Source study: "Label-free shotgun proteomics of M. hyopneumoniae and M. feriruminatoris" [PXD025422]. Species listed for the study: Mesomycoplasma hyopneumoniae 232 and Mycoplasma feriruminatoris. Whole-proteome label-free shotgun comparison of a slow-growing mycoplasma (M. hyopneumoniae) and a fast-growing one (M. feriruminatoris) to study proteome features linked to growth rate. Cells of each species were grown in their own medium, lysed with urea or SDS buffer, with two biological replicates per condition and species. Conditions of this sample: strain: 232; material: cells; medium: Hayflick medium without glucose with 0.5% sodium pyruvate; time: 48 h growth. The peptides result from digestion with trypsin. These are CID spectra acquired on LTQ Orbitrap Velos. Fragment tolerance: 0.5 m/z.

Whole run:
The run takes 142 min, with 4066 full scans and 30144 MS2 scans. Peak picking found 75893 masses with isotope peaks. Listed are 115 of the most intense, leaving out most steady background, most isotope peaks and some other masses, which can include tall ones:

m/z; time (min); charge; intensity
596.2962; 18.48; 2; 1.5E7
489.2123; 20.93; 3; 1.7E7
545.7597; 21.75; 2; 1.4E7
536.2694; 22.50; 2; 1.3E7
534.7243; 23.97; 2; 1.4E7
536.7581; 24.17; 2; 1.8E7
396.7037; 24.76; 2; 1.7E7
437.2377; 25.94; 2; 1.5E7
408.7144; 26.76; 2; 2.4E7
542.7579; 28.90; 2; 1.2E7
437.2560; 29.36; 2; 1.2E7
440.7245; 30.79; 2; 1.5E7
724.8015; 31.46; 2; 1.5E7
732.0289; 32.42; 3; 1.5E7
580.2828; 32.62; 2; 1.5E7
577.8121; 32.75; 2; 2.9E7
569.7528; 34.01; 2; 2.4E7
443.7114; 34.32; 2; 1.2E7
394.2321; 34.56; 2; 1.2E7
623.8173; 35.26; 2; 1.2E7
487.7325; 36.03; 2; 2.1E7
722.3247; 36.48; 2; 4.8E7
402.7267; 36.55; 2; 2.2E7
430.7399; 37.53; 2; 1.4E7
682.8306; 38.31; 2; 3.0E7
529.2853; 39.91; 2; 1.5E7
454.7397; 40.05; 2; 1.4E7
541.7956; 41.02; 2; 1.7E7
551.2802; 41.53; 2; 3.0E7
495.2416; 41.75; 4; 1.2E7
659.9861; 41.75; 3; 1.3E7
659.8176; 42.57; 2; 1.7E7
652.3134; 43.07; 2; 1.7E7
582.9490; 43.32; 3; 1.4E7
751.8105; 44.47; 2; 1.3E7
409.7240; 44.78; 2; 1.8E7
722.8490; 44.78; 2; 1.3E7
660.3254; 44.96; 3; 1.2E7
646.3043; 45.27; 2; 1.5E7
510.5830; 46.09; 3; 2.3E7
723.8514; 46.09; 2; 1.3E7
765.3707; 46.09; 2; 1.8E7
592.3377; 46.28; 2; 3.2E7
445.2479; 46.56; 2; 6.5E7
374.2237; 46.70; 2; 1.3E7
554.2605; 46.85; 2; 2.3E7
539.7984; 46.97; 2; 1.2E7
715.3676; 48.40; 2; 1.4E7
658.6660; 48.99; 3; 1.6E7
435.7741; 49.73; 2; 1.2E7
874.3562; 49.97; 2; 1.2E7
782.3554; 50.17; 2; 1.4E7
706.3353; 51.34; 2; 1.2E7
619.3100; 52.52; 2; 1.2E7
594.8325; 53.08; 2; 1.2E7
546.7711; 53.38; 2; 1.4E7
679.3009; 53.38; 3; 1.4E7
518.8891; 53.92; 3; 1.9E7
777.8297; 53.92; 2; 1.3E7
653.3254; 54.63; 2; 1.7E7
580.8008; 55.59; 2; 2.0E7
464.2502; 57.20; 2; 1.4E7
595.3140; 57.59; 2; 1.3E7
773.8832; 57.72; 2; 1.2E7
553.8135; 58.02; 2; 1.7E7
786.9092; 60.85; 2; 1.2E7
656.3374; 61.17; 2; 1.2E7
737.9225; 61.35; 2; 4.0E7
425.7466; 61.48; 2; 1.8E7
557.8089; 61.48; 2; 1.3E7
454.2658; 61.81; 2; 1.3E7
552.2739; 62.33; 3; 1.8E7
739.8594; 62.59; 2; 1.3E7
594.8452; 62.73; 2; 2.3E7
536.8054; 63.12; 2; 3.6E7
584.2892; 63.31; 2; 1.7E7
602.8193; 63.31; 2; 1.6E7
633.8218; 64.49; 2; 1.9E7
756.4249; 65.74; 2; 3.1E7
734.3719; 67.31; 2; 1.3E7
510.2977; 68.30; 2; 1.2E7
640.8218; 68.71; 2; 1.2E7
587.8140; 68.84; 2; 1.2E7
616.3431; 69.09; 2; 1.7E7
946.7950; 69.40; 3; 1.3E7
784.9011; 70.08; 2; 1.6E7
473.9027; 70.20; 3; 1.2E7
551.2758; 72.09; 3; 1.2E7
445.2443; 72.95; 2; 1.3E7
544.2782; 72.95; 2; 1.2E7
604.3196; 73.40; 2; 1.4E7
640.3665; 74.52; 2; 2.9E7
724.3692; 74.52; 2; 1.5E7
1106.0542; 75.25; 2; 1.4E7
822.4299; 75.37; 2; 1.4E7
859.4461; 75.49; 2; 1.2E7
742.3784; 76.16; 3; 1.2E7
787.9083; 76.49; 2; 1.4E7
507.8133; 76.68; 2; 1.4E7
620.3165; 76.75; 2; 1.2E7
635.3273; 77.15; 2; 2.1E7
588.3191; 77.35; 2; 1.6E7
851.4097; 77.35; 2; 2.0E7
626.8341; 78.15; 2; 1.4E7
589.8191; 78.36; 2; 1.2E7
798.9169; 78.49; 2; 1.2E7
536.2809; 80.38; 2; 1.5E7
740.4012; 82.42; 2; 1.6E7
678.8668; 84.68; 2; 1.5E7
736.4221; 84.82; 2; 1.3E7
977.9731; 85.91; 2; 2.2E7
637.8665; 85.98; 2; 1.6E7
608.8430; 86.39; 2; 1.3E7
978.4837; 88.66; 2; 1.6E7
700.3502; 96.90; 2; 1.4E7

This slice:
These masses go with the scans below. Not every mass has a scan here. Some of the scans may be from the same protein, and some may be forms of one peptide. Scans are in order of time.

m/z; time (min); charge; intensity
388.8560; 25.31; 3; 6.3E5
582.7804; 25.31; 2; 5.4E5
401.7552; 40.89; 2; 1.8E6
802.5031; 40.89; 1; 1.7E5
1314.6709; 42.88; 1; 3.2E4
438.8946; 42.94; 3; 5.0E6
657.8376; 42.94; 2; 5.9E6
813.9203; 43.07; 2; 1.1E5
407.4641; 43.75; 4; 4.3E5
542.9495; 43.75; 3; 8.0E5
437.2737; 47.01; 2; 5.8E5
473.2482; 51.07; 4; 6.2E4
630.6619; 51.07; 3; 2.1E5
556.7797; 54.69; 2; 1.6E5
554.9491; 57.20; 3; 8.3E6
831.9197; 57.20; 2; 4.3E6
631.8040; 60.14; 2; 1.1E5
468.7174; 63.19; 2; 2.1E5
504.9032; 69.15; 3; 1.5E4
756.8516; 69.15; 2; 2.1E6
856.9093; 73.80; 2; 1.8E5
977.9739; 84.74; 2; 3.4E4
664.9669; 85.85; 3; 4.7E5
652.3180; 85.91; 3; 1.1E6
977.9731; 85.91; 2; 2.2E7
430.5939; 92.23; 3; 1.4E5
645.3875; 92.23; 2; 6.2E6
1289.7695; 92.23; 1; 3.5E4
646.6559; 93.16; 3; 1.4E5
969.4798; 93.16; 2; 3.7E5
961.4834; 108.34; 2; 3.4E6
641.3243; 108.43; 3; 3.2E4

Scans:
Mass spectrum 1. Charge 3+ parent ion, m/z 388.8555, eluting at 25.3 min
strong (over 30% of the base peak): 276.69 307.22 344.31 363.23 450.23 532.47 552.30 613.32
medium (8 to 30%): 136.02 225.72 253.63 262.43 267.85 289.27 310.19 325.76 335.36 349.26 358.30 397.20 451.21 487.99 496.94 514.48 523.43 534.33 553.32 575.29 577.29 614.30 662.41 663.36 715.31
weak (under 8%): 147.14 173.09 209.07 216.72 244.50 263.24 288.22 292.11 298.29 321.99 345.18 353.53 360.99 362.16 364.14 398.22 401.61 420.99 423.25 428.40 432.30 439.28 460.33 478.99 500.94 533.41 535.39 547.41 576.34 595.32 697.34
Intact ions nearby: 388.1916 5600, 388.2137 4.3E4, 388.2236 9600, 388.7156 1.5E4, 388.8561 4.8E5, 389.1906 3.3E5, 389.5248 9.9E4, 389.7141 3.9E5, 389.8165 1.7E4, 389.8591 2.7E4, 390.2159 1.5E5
Annotation:
136.02: imm Y
147.14: y1
173.09: b2
225.72: y4++
267.85: b5-H2O++
276.69: b5++
307.22: y5++
310.19: b3
349.26: b6-H2O++ or y9-H2O+++
358.30: b6++
363.23: y3
364.14: y3 isotope
423.25: b4
428.40: y7++
432.30: y4-H2O
450.23: y4
451.21: y4 isotope
496.94: y8++
523.43: y9-H2O++
532.47: y9++
534.33: b5-H2O
535.39: b5-H2O isotope
552.30: b5
553.32: b5 isotope
595.32: y5-H2O
613.32: y5
614.30: y5 isotope
697.34: b6-H2O
715.31: b6
Candidate: TAHIEYSTDK
Probability: 0.99

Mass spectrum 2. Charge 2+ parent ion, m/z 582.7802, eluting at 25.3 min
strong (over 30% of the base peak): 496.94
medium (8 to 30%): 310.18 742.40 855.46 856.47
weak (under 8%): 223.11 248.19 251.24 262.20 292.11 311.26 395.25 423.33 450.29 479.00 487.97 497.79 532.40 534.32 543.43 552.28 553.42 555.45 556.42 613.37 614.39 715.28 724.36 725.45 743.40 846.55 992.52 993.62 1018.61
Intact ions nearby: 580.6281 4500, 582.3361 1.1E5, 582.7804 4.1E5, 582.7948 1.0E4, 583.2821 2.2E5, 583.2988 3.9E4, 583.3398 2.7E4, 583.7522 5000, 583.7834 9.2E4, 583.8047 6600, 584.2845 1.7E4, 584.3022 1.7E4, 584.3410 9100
Same neutral mass as scan 1, in a different charge state and at about the same time. Recurring here: scan 1's b3, b4, b5, b6, y4, y5, y8++ and y9++.
Annotation:
262.20: y2
292.11: b3-H2O
310.18: b3
423.33: b4
450.29: y4
487.97: y8-H2O++
496.94: y8++
532.40: y9++
534.32: b5-H2O
552.28: b5
553.42: b5 isotope
613.37: y5
614.39: y5 isotope
715.28: b6
724.36: y6-H2O
742.40: y6
743.40: y6 isotope
855.46: y7
856.47: y7 isotope
992.52: y8
993.62: y8 isotope
Candidate: TAHIEYSTDK
Probability: 0.99

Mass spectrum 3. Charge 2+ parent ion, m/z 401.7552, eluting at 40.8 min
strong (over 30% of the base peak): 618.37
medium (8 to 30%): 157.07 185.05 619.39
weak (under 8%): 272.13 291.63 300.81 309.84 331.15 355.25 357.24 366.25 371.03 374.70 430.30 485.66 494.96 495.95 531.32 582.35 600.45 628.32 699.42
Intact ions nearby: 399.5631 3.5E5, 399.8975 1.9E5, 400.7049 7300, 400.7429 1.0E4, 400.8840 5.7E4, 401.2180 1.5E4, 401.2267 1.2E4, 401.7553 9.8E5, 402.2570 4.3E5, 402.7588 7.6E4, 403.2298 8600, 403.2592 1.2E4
Annotation:
157.07: a2
185.05: b2
272.13: b3
331.15: y3
357.24: y7-H2O++
430.30: y4
531.32: y5
618.37: y6
619.39: y6 isotope
Candidate: AISTVLAK
Probability: 0.99

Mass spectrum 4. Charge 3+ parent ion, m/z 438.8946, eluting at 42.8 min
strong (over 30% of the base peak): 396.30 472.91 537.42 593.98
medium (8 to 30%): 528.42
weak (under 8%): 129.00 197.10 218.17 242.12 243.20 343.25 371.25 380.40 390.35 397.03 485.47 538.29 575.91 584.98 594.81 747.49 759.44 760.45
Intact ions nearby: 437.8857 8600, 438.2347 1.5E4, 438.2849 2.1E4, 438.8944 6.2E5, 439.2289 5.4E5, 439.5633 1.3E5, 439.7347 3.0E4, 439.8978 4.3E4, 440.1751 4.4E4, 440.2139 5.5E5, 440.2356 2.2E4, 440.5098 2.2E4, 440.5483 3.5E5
Annotation:
218.17: y2
242.12: b3
371.25: b4
380.40: y6++
396.30: y10+++
472.91: y8++
528.42: y9-H2O++
537.42: y9++
575.91: b11-H2O++
593.98: y10++
759.44: y6
760.45: y6 isotope
Candidate: GALEGKPEWEAK
Probability: 0.99

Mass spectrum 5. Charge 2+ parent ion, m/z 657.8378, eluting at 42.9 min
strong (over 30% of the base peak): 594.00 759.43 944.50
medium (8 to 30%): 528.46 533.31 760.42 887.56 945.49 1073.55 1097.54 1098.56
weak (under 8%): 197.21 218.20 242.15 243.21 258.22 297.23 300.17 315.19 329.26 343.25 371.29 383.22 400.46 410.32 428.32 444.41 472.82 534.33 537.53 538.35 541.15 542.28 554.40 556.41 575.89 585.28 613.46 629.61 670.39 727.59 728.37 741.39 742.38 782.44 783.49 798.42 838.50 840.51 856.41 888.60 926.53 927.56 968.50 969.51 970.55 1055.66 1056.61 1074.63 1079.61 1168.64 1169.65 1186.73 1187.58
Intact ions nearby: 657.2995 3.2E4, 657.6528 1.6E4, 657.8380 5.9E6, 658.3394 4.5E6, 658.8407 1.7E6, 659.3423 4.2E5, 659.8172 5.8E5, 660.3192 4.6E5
Same neutral mass as scan 4, in a different charge state and at about the same time. The peaks in common include scan 4's b3, b4, y2, y6, y8++ and y10++.
Annotation:
218.20: y2
242.15: b3
329.26: y3-H2O
343.25: a4
371.29: b4
410.32: b5-H2O
428.32: b5
472.82: y8++
528.46: y9-H2O++ or a6
533.31: y4
534.33: y4 isotope
556.41: b6
594.00: y10++
741.39: y6-H2O
759.43: y6
760.42: y6 isotope
782.44: b8
783.49: b8 isotope
887.56: y7
888.60: y7 isotope
926.53: y8-H2O
944.50: y8
945.49: y8 isotope
968.50: b9
1055.66: y9-H2O
1073.55: y9
1074.63: y9 isotope
1079.61: b10-H2O
1097.54: b10
1098.56: b10 isotope
1186.73: y10
1187.58: y10 isotope
Candidate: GALEGKPEWEAK
Probability: 0.99

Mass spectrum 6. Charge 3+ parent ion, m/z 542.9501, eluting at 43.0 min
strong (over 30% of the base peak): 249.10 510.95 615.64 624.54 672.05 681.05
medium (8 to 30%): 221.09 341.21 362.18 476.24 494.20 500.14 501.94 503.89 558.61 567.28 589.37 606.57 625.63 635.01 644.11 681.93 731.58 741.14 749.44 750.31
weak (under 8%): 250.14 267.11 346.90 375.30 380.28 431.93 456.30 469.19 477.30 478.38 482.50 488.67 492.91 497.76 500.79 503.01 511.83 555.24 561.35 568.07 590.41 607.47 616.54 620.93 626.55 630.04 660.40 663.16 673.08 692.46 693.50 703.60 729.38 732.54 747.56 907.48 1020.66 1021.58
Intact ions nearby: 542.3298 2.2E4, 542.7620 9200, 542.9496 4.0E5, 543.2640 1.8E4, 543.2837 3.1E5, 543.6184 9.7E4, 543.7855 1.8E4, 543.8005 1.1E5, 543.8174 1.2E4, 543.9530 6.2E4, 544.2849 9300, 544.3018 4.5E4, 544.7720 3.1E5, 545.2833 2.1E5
Annotation:
249.10: b2-H2O
267.11: b2
341.21: y3
362.18: b3-H2O
375.30: y7++
380.28: b3
431.93: y8++
456.30: y4
476.24: b4-H2O
482.50: y9++
494.20: b4
500.14: y14+++
501.94: y10-H2O++
510.95: y10++
555.24: y5
567.28: y11++
589.37: b5-H2O
590.41: b5-H2O isotope
624.54: y12++
635.01: b12-H2O++
644.11: b12++
672.05: y13-H2O++
681.05: y13++
692.46: y6
749.44: y7 or y14++
1020.66: y10
Candidate: EHINIGTIGHVDHGK
Probability: 0.99

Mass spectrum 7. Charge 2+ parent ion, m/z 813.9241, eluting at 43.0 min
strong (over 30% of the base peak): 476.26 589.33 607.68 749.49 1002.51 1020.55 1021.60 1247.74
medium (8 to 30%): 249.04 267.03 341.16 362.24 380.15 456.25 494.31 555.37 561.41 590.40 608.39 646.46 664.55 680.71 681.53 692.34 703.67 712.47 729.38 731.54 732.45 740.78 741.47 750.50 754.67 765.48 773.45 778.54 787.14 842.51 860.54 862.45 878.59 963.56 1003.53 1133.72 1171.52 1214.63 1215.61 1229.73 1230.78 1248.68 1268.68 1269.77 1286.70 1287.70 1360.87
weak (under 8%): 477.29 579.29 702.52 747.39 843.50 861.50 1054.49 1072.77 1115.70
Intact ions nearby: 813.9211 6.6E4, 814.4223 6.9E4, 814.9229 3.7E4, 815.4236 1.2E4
The same neutral mass as scan 6, at another charge and at about the same time. Shared peaks include that scan's b2, b3, b4, y3, y4, y5, y6 and y10.
Annotation:
249.04: b2-H2O
267.03: b2
341.16: y3
362.24: b3-H2O
380.15: b3
456.25: y4
476.26: b4-H2O
494.31: b4
555.37: y5
579.29: a5
589.33: b5-H2O
607.68: b5
646.46: b6-H2O
664.55: b6
692.34: y6
747.39: b7-H2O
749.49: y7
750.50: y7 isotope
765.48: b7
860.54: b8-H2O
862.45: y8
878.59: b8
963.56: y9
1020.55: y10
1021.60: y10 isotope
1054.49: b10-H2O
1072.77: b10
1115.70: y11-H2O
1133.72: y11
1171.52: b11
1229.73: y12-H2O
1230.78: y12-H2O isotope
1247.74: y12
1248.68: y12 isotope
1268.68: b12-H2O
1269.77: b12-H2O isotope
1286.70: b12
1287.70: b12 isotope
1360.87: y13
Candidate: EHINIGTIGHVDHGK
Probability: 0.99

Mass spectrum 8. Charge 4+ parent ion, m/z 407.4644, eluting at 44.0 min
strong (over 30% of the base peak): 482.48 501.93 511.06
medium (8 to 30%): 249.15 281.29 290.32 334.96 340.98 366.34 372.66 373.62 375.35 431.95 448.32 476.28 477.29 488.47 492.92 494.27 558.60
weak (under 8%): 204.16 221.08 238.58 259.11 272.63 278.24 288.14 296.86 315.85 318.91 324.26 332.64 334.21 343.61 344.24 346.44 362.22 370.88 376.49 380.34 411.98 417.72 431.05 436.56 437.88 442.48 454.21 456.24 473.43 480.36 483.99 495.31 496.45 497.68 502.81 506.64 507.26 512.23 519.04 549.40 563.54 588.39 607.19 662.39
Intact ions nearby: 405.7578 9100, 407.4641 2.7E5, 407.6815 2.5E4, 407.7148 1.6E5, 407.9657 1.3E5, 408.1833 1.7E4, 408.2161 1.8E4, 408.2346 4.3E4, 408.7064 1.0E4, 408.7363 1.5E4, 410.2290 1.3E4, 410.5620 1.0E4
Same neutral mass as scan 6, in a different charge state. Shared peaks include that scan's b3, b4, y4, y7++, y8++, y9++ and y10++.
Annotation:
204.16: y2
249.15: b2-H2O
340.98: y10+++ or y3
366.34: y7-H2O++
375.35: y7++
380.34: b3
431.95: y8++
456.24: y4
476.28: b4-H2O
477.29: b4-H2O isotope
482.48: y9++
494.27: b4
495.31: b4 isotope
501.93: y10-H2O++
511.06: y10++
Candidate: EHINIGTIGHVDHGK
Probability: 0.99

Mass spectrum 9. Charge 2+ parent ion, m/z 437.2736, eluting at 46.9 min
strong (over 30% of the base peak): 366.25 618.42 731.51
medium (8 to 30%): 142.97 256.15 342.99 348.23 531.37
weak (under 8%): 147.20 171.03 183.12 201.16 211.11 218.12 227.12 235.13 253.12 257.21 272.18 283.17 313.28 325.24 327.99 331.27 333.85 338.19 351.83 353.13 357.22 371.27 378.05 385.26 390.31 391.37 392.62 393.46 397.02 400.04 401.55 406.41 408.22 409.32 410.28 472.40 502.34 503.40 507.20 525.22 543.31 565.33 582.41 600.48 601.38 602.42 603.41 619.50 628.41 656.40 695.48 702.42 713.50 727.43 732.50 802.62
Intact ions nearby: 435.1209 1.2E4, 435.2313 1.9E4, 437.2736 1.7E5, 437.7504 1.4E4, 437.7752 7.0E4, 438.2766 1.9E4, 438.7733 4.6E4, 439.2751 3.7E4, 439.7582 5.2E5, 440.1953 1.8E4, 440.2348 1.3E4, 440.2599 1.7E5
Compared with scan 3, the neutral mass is about 71.04 Da heavier. Shared peaks include that scan's y3, y5 and y6. Moved by the same mass: scan 3's b2 to 256.15 (b3 here).
Annotation:
142.97: b2
201.16: y2-NH3
218.12: y2
256.15: b3
325.24: b4-H2O
331.27: y3
366.25: y7++
525.22: b6-H2O
531.37: y5
543.31: b6
601.38: y6-NH3
602.42: y6-NH3 isotope
618.42: y6
619.50: y6 isotope
656.40: b7
713.50: y7-H2O
727.43: b8
731.51: y7
732.50: y7 isotope
802.62: y8
Candidate: AAISTVLAK
Probability: 0.99

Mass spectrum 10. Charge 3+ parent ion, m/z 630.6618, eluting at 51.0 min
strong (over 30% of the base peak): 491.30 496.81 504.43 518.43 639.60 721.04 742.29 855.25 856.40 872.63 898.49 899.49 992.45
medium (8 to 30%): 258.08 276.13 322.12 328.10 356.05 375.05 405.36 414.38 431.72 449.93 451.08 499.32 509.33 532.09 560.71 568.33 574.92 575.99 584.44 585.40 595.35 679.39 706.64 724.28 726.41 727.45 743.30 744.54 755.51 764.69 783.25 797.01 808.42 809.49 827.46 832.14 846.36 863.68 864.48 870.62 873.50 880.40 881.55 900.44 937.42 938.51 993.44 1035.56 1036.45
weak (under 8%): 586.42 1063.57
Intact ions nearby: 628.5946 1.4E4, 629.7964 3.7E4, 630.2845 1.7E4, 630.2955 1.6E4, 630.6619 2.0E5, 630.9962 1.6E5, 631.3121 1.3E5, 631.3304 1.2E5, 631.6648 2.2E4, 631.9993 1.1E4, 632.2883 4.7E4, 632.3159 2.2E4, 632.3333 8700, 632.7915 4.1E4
Compared with scan 2, this peptide measures about 725.42 Da heavier. The peaks in common include scan 2's y6, y7, y8 and y8++. Shifted by that mass: that scan's b3 to 1035.56 (b10 here).
Annotation:
405.36: b8-H2O++
414.38: b8++
449.93: b9++
496.81: y8++
499.32: b5
518.43: b10++
574.92: b11++
595.35: b6-NH3 or y5-H2O
639.60: b12++ or y11++
721.04: b13++
724.28: y6-H2O
726.41: b7
727.45: b7 isotope
742.29: y6
743.30: y6 isotope
755.51: b14-H2O++
764.69: b14++
809.49: b8-H2O
827.46: b8
832.14: y15++
855.25: y7
856.40: y7 isotope
872.63: b16++
898.49: b9
899.49: b9 isotope
992.45: y8
993.44: y8 isotope
1035.56: b10
1063.57: y9
Candidate: ARGITINTAHIEYSTDK
Probability: 0.99

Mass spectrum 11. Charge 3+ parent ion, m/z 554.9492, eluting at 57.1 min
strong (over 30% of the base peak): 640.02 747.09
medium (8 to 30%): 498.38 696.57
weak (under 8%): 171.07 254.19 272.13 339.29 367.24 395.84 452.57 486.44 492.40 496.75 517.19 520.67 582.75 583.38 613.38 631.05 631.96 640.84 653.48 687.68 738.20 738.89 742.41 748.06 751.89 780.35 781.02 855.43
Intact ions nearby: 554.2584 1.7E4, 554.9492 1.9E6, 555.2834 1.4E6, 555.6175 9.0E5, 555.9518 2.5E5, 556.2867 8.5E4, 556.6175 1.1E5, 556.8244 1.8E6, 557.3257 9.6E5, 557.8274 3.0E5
Against scan 10, this peptide measures about 227.14 Da lighter. The peaks in common include that scan's y6, y7 and y8++.
Annotation:
367.24: b4-H2O
395.84: b8-H2O++
496.75: y8++
498.38: y13+++
582.75: y10++
613.38: y5
631.05: y11-H2O++
640.02: y11++
696.57: y12++
742.41: y6
747.09: y13++
855.43: y7
Candidate: GITINTAHIEYSTDK
Probability: 0.99

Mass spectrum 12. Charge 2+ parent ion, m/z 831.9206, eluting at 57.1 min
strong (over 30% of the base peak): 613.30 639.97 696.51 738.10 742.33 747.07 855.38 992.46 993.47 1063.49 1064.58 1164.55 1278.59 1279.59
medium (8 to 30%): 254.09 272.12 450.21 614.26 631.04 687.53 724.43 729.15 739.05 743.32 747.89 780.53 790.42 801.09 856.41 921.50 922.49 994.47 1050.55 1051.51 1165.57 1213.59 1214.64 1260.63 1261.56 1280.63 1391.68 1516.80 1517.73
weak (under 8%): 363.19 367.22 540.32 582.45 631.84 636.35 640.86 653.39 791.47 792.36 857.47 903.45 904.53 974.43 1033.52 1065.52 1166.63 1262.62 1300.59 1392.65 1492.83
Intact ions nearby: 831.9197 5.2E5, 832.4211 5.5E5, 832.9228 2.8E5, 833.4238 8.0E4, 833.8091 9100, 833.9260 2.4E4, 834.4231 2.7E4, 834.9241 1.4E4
The same neutral mass as scan 11, at another charge and at about the same time. Recurring here: that scan's y5, y6, y7, y11++, y12++ and y13++.
Annotation:
254.09: b3-H2O
272.12: b3
363.19: y3
367.22: b4-H2O
450.21: y4
582.45: b6-H2O
613.30: y5
614.26: y5 isotope
639.97: y11++
653.39: b7-H2O
687.53: y12-H2O++
696.51: y12++
742.33: y6
743.32: y6 isotope
747.07: y13++
790.42: b8-H2O
855.38: y7
856.41: y7 isotope
903.45: b9-H2O
921.50: b9
922.49: b9 isotope
974.43: y8-H2O
992.46: y8
993.47: y8 isotope
1033.52: b10-NH3
1050.55: b10
1051.51: b10 isotope
1063.49: y9
1064.58: y9 isotope
1164.55: y10
1165.57: y10 isotope
1213.59: b11
1214.64: b11 isotope
1260.63: y11-H2O
1261.56: y11-NH3
1262.62: y11-NH3 isotope
1278.59: y11
1279.59: y11 isotope
1300.59: b12
1391.68: y12
1392.65: y12 isotope
1492.83: y13
1516.80: b14
1517.73: b14 isotope
Candidate: GITINTAHIEYSTDK
Probability: 0.99

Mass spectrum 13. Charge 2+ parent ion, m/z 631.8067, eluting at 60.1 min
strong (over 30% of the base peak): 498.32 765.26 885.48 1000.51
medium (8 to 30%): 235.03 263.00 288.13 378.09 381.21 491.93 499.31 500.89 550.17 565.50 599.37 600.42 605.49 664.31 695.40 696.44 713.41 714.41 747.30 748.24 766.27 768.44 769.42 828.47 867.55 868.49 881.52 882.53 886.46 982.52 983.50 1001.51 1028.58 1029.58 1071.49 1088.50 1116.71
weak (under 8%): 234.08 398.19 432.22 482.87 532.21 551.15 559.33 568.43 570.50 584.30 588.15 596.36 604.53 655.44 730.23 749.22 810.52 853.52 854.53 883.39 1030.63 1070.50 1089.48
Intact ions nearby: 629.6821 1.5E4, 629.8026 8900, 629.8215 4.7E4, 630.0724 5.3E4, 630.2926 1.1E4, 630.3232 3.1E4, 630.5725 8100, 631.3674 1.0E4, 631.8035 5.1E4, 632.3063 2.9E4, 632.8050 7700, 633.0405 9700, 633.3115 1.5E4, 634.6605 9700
Annotation:
235.03: a2
263.00: b2
288.13: y2
378.09: b3
498.32: y4
499.31: y4 isotope
500.89: y9++
532.21: b5-H2O
550.17: b5
551.15: b5 isotope
599.37: y5
600.42: y5 isotope
664.31: b6
695.40: y6-H2O
713.41: y6
714.41: y6 isotope
747.30: b7-H2O
748.24: b7-NH3
749.22: b7-NH3 isotope
765.26: b7
766.27: b7 isotope
810.52: y7-H2O
828.47: y7
885.48: y8
886.46: y8 isotope
982.52: y9-H2O
1000.51: y9
1001.51: y9 isotope
1070.50: b10-H2O
1071.49: b10-NH3
1088.50: b10
1089.48: b10 isotope
Candidate: DFDGDNTPIIR
Probability: 0.99

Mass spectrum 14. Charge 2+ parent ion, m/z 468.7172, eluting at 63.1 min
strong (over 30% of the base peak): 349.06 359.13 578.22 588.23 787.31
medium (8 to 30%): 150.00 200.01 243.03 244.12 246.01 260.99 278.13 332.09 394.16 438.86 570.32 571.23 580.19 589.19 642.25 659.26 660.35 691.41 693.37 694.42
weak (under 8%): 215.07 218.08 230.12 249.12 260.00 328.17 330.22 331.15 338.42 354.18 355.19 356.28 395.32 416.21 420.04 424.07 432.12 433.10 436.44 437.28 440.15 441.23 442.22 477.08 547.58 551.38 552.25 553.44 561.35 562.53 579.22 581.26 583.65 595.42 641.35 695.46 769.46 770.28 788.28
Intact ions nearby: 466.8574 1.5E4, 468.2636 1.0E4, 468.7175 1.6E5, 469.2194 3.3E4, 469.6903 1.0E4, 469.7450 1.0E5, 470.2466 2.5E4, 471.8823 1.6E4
Annotation:
150.00: y1
218.08: a2
246.01: b2
260.99: y2-NH3
278.13: y2
332.09: y3-NH3
349.06: y3
359.13: b3
477.08: y5
570.32: b6-H2O
571.23: b6-NH3
578.22: y6
579.22: y6 isotope
588.23: b6
589.19: b6 isotope
641.35: b7-H2O
642.25: b7-NH3
659.26: b7
660.35: b7 isotope
691.41: y7
770.28: b8-NH3
787.31: b8
788.28: b8 isotope
Candidate: NMITGAAQM
Probability: 0.99

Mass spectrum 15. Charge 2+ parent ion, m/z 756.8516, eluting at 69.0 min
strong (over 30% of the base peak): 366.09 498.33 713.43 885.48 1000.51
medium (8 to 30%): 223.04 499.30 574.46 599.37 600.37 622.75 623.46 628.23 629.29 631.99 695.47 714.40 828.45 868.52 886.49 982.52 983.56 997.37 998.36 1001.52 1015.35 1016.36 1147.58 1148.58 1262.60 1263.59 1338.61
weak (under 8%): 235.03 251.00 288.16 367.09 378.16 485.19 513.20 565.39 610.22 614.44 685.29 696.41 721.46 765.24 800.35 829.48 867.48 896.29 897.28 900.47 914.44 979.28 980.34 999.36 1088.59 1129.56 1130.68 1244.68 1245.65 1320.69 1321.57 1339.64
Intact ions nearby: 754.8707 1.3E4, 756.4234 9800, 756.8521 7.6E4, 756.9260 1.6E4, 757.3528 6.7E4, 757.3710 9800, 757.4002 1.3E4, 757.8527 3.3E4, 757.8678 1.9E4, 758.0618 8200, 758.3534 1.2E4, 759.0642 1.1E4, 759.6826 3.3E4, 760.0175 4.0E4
Compared with scan 13, the neutral mass is about 250.09 Da heavier. Shared peaks include that scan's y2, y4, y5, y6, y7, y8 and y9. Shifted by that mass: that scan's b2 to 513.20 (b4 here), b3 to 628.23 (b5 here), b5 to 800.35 (b7 here), b6 to 914.44 (b8 here), b7 to 1015.35 (b9 here).
Annotation:
223.04: a2
251.00: b2
288.16: y2
366.09: b3
367.09: b3 isotope
485.19: a4
498.33: y4
499.30: y4 isotope
513.20: b4
574.46: y10++
599.37: y5
600.37: y5 isotope
610.22: b5-H2O
628.23: b5
631.99: y11++
685.29: b6
695.47: y6-H2O
713.43: y6
714.40: y6 isotope
800.35: b7
828.45: y7
829.48: y7 isotope
867.48: y8-H2O
868.52: y8-NH3
885.48: y8
886.49: y8 isotope
896.29: b8-H2O
897.28: b8-NH3
914.44: b8
982.52: y9-H2O
983.56: y9-NH3
997.37: b9-H2O
998.36: b9-NH3
999.36: b9-NH3 isotope
1000.51: y9
1001.52: y9 isotope
1015.35: b9
1016.36: b9 isotope
1129.56: y10-H2O
1147.58: y10
1148.58: y10 isotope
1244.68: y11-H2O
1245.65: y11-NH3
1262.60: y11
1263.59: y11 isotope
1320.69: b12-H2O
1321.57: b12-NH3
1338.61: b12
1339.64: b12 isotope
Candidate: SYDFDGDNTPIIR
Probability: 0.99

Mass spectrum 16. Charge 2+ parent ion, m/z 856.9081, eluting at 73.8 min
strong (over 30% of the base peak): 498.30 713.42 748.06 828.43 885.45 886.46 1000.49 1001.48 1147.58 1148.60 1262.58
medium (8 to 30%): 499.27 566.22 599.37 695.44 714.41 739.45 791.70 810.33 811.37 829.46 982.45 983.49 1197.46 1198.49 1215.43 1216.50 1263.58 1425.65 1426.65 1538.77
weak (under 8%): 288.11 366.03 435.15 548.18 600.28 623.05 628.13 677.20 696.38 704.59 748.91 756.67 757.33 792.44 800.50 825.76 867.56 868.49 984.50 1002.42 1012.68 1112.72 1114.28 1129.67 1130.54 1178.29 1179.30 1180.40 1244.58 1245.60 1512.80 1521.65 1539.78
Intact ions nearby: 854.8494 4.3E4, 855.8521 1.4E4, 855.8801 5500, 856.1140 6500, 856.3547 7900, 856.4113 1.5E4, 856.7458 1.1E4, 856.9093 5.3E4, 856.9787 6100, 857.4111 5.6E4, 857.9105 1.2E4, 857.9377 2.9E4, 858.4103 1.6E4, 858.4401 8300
Relative to scan 15, the neutral mass is about 200.11 Da heavier. Shared peaks include scan 15's y4, y5, y6, y7, y8, y9, y10 and y11. Moved by the same mass: that scan's b3 to 566.22 (b5 here), b8 to 1114.28 (b10 here), b9 to 1215.43 (b11 here), b12 to 1538.77 (b14 here).
Annotation:
498.30: y4
499.27: y4 isotope
548.18: b5-H2O
566.22: b5
599.37: y5
600.28: y5 isotope
695.44: y6-H2O
713.42: y6
714.41: y6 isotope
748.06: y13-H2O++
800.50: y14++
810.33: b7-H2O
811.37: b7-H2O isotope
828.43: y7
829.46: y7 isotope
868.49: y8-NH3
885.45: y8
886.46: y8 isotope
982.45: y9-H2O or b9-H2O
1000.49: y9
1001.48: y9 isotope
1114.28: b10
1129.67: y10-H2O
1130.54: y10-NH3
1147.58: y10
1148.60: y10 isotope
1197.46: b11-H2O
1215.43: b11
1216.50: b11 isotope
1244.58: y11-H2O
1262.58: y11
1263.58: y11 isotope
1425.65: y12 or b13
1512.80: y13
1521.65: b14-NH3
1538.77: b14
1539.78: b14 isotope
Candidate: LSSYDFDGDNTPIIR
Probability: 0.99

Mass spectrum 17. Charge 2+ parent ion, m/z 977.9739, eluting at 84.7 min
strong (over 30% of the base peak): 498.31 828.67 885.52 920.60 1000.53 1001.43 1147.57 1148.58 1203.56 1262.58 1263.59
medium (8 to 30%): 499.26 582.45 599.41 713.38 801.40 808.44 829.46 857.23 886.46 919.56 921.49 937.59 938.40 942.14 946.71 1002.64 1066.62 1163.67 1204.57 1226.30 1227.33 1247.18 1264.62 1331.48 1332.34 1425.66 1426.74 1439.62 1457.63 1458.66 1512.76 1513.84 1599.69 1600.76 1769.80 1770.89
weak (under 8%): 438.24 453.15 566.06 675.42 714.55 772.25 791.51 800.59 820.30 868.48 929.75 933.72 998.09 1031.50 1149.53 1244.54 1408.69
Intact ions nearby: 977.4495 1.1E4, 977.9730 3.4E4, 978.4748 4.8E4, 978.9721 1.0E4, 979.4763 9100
Relative to scan 16, this peptide measures about 242.13 Da heavier. Shared peaks include that scan's y5, y6, y8, y9, y10, y11, y13 and y14++. Moved by the same mass: that scan's b5 to 808.44 (b7 here), b11 to 1457.63 (b13 here).
Annotation:
498.31: y4
499.26: y4 isotope
582.45: y5-NH3
599.41: y5
675.42: b6-H2O
713.38: y6
714.55: y6 isotope
791.51: y14-H2O++
800.59: y14++
808.44: b7
857.23: y15++
868.48: y8-NH3
885.52: y8
886.46: y8 isotope
1000.53: y9
1001.43: y9 isotope
1147.57: y10
1148.58: y10 isotope
1244.54: y11-H2O
1262.58: y11
1263.59: y11 isotope
1408.69: y12-NH3
1425.66: y12
1426.74: y12 isotope
1439.62: b13-H2O
1457.63: b13
1458.66: b13 isotope
1512.76: y13
1513.84: y13 isotope
1599.69: y14
1600.76: y14 isotope
Candidate: ELLSSYDFDGDNTPIIR
Probability: 0.99

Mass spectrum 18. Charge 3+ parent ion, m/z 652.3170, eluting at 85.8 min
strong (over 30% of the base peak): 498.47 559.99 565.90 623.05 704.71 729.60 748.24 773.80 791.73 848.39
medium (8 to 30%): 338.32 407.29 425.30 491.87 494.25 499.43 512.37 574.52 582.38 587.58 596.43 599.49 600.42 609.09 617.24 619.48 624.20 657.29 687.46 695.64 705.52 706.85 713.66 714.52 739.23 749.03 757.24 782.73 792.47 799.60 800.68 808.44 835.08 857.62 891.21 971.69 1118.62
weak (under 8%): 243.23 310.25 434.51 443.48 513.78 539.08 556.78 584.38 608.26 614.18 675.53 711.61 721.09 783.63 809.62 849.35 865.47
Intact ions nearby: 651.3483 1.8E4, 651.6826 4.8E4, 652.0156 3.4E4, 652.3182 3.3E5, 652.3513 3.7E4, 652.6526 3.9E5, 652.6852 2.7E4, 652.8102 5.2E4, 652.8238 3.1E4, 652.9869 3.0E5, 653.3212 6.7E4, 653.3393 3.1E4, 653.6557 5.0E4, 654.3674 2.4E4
Same neutral mass as scan 17, in a different charge state. Recurring here: scan 17's b7, y4, y5 and y14++.
Annotation:
243.23: b2
425.30: b4-H2O
491.87: y9-H2O++
498.47: y4
499.43: y4 isotope
574.52: y10++
582.38: y5-NH3
599.49: y5
713.66: y12++ or y6
729.60: b13++
757.24: y13++
800.68: y14++
808.44: b7
891.21: b16++
Candidate: ELLSSYDFDGDNTPIIR
Probability: 0.90

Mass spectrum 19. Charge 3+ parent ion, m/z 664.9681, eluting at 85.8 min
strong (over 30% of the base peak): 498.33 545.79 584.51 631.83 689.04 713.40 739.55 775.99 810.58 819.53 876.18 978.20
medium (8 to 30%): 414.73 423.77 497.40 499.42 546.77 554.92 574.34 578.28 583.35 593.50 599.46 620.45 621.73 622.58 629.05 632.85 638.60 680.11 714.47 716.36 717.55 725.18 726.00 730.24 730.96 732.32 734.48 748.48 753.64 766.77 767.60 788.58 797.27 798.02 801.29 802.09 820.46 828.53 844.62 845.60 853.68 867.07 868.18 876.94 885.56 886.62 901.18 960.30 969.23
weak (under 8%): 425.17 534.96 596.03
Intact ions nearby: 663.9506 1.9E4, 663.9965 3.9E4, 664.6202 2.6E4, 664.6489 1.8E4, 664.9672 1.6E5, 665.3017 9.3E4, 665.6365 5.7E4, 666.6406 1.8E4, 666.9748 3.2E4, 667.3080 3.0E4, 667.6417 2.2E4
Annotation: none
Candidate: no confident match

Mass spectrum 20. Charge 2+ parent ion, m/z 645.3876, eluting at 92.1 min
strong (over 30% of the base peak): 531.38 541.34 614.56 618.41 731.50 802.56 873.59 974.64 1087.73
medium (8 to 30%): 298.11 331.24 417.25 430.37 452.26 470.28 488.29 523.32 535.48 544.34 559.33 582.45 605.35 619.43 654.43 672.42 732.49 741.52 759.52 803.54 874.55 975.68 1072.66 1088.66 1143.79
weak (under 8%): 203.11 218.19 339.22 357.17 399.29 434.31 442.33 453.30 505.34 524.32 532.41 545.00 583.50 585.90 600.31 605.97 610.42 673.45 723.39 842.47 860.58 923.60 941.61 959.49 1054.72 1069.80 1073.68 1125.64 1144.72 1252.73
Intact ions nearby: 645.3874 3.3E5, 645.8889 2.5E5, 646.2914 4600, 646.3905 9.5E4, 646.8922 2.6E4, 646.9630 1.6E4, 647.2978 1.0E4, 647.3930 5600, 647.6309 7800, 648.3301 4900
Compared with scan 9, this peptide measures about 416.23 Da heavier. The peaks in common include that scan's y2, y3, y5, y6, y7 and y8. Shifted by that mass: that scan's b2 to 559.33 (b6 here), b3 to 672.42 (b7 here), b6 to 959.49 (b10 here), b7 to 1072.66 (b11 here), b8 to 1143.79 (b12 here).
Annotation:
203.11: b2
218.19: y2
298.11: b3-H2O
331.24: y3
399.29: b4-H2O
417.25: b4
430.37: y4
470.28: b5-H2O
488.29: b5
531.38: y5
532.41: y5 isotope
535.48: y11-H2O++
541.34: b6-H2O
544.34: y11++
559.33: b6
585.90: y12-H2O++
600.31: y6-H2O
618.41: y6
619.43: y6 isotope
654.43: b7-H2O
672.42: b7
673.45: b7 isotope
731.50: y7
732.49: y7 isotope
741.52: b8-H2O
759.52: b8
802.56: y8
803.54: y8 isotope
842.47: b9-H2O
860.58: b9
873.59: y9
874.55: y9 isotope
941.61: b10-H2O
959.49: b10
974.64: y10
975.68: y10 isotope
1054.72: b11-H2O
1069.80: y11-H2O
1072.66: b11
1073.68: b11 isotope
1087.73: y11
1088.66: y11 isotope
1125.64: b12-H2O
1143.79: b12
1144.72: b12 isotope
Candidate: TTLTAAISTVLAK
Probability: 0.99

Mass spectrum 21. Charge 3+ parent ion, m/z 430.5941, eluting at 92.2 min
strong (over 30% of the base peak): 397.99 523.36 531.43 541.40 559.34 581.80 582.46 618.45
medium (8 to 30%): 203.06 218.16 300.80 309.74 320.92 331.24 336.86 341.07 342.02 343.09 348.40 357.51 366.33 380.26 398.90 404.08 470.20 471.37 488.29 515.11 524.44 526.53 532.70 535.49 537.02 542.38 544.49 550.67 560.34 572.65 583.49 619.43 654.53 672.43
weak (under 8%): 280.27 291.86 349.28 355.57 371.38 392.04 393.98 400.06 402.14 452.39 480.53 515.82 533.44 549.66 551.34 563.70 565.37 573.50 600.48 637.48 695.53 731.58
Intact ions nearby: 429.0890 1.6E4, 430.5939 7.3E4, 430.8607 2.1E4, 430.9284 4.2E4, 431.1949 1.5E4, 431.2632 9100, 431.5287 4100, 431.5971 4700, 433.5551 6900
The same neutral mass as scan 20, at another charge and at about the same time. Recurring here: scan 20's b6, b7, y2, y3, y5, y6, y7 and y11++.
Annotation:
203.06: b2
218.16: y2
280.27: b6++
309.74: y6++
331.24: y3
336.86: b7++
366.33: y7++
380.26: b8++
488.29: b5
531.43: y5
537.02: b11++
544.49: y11++
559.34: b6
560.34: b6 isotope
572.65: b12++
618.45: y6
619.43: y6 isotope
672.43: b7
731.58: y7
Candidate: TTLTAAISTVLAK
Probability: 0.99

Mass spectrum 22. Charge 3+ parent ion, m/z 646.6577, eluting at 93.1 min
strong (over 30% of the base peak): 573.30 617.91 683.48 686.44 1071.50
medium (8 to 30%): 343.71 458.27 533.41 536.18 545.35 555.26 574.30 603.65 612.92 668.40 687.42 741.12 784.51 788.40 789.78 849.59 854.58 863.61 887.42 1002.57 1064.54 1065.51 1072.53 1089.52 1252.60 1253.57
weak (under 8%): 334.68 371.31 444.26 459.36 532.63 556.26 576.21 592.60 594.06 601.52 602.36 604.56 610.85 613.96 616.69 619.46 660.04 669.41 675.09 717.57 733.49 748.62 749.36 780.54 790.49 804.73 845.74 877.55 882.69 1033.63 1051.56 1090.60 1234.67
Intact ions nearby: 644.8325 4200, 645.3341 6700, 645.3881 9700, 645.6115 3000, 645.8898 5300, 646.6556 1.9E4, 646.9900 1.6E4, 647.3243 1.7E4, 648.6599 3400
Annotation:
343.71: y6++
371.31: y3
444.26: b8++
458.27: y4
459.36: y4 isotope
536.18: b10-H2O++
545.35: b10++
555.26: y5-H2O
573.30: y5
574.30: y5 isotope
602.36: b5
617.91: b11-H2O++
668.40: y6-H2O
683.48: b12++
686.44: y6
687.42: y6 isotope
741.12: b13++
784.51: b14++
788.40: b7
849.59: y7
854.58: y15-H2O++
863.61: y15++
887.42: b8
1002.57: b9
1051.56: y9
1071.50: b10-H2O
1072.53: b10-H2O isotope
1089.52: b10
1090.60: b10 isotope
1234.67: b11-H2O
1252.60: b11
1253.57: b11 isotope
Candidate: VLELM[Oxidation]DAVDSYIDSPVR
Probability: 0.99

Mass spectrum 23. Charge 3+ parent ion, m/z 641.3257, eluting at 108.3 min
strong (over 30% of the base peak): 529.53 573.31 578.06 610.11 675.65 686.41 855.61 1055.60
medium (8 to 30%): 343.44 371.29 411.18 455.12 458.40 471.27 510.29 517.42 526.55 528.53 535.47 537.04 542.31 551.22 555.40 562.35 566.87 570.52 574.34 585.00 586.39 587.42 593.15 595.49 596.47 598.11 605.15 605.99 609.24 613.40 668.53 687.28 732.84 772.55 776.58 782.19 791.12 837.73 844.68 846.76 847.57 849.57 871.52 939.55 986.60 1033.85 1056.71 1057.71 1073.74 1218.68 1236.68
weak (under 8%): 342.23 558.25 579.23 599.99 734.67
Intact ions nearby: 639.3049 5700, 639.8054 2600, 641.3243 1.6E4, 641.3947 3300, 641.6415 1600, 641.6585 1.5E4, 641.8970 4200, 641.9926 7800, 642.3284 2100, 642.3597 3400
Relative to scan 22, the neutral mass is about 16.00 Da lighter. Recurring here: that scan's y3, y4, y5, y6 and y7. Shifted by that mass: that scan's b5 to 586.39, b7 to 772.55, b8 to 871.52, b9 to 986.60, b11 to 1236.68.
Annotation:
342.23: b3
371.29: y3
458.40: y4
526.55: y9++
528.53: b10-H2O++
558.25: a5
573.31: y5
574.34: y5 isotope
586.39: b5
610.11: b11-H2O++
675.65: b12++
686.41: y6
687.28: y6 isotope
732.84: b13++
734.67: y13++
772.55: b7
776.58: b14++
791.12: y14++
849.57: y7
855.61: y15++
871.52: b8
986.60: b9
1055.60: b10-H2O
1056.71: b10-H2O isotope
1236.68: b11
Candidate: VLELMDAVDSYIDSPVR
Probability: 0.99

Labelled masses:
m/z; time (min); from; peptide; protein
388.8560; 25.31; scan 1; TAHIEYSTDK; tuf
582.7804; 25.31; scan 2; TAHIEYSTDK; tuf
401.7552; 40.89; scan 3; AISTVLAK; tuf
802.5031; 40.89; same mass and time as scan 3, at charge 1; AISTVLAK; tuf
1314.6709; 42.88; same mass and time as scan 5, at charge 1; GALEGKPEWEAK; tuf
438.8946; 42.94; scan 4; GALEGKPEWEAK; tuf
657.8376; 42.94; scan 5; GALEGKPEWEAK; tuf
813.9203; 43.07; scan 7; EHINIGTIGHVDHGK; tuf
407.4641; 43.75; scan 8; EHINIGTIGHVDHGK; tuf
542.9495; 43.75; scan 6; EHINIGTIGHVDHGK; tuf
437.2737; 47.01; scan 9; AAISTVLAK; tuf
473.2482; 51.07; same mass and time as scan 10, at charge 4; ARGITINTAHIEYSTDK; tuf
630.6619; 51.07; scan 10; ARGITINTAHIEYSTDK; tuf
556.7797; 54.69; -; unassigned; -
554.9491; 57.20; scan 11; GITINTAHIEYSTDK; tuf
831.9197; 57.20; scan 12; GITINTAHIEYSTDK; tuf
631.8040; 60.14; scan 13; DFDGDNTPIIR; tuf
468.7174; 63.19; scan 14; NMITGAAQM; tuf
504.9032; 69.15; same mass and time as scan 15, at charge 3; SYDFDGDNTPIIR; tuf
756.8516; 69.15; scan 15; SYDFDGDNTPIIR; tuf
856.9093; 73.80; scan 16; LSSYDFDGDNTPIIR; tuf
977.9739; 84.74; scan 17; ELLSSYDFDGDNTPIIR; tuf
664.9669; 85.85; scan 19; unassigned; -
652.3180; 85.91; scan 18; ELLSSYDFDGDNTPIIR; tuf
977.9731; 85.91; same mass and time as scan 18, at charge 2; ELLSSYDFDGDNTPIIR; tuf
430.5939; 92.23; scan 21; TTLTAAISTVLAK; tuf
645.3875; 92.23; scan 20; TTLTAAISTVLAK; tuf
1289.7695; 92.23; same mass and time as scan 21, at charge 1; TTLTAAISTVLAK; tuf
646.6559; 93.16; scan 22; VLELM[Oxidation]DAVDSYIDSPVR; tuf
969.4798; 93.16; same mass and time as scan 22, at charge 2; VLELM[Oxidation]DAVDSYIDSPVR; tuf
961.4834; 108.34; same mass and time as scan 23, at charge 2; VLELMDAVDSYIDSPVR; tuf
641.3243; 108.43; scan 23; VLELMDAVDSYIDSPVR; tuf

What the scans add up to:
- Scans 1, 2, 3, 4, 5, 6, 7, 8, 9, 10, 11, 12, 13, 14, 15, 16, 17, 18, 20, 21, 22 and 23: 14 peptides of Elongation factor Tu (tuf, Q600B6, Mesomycoplasma hyopneumoniae). These scans cover residues 17-44, 64-80, 97-105, 163-179 and 184-212 of its 402 residues.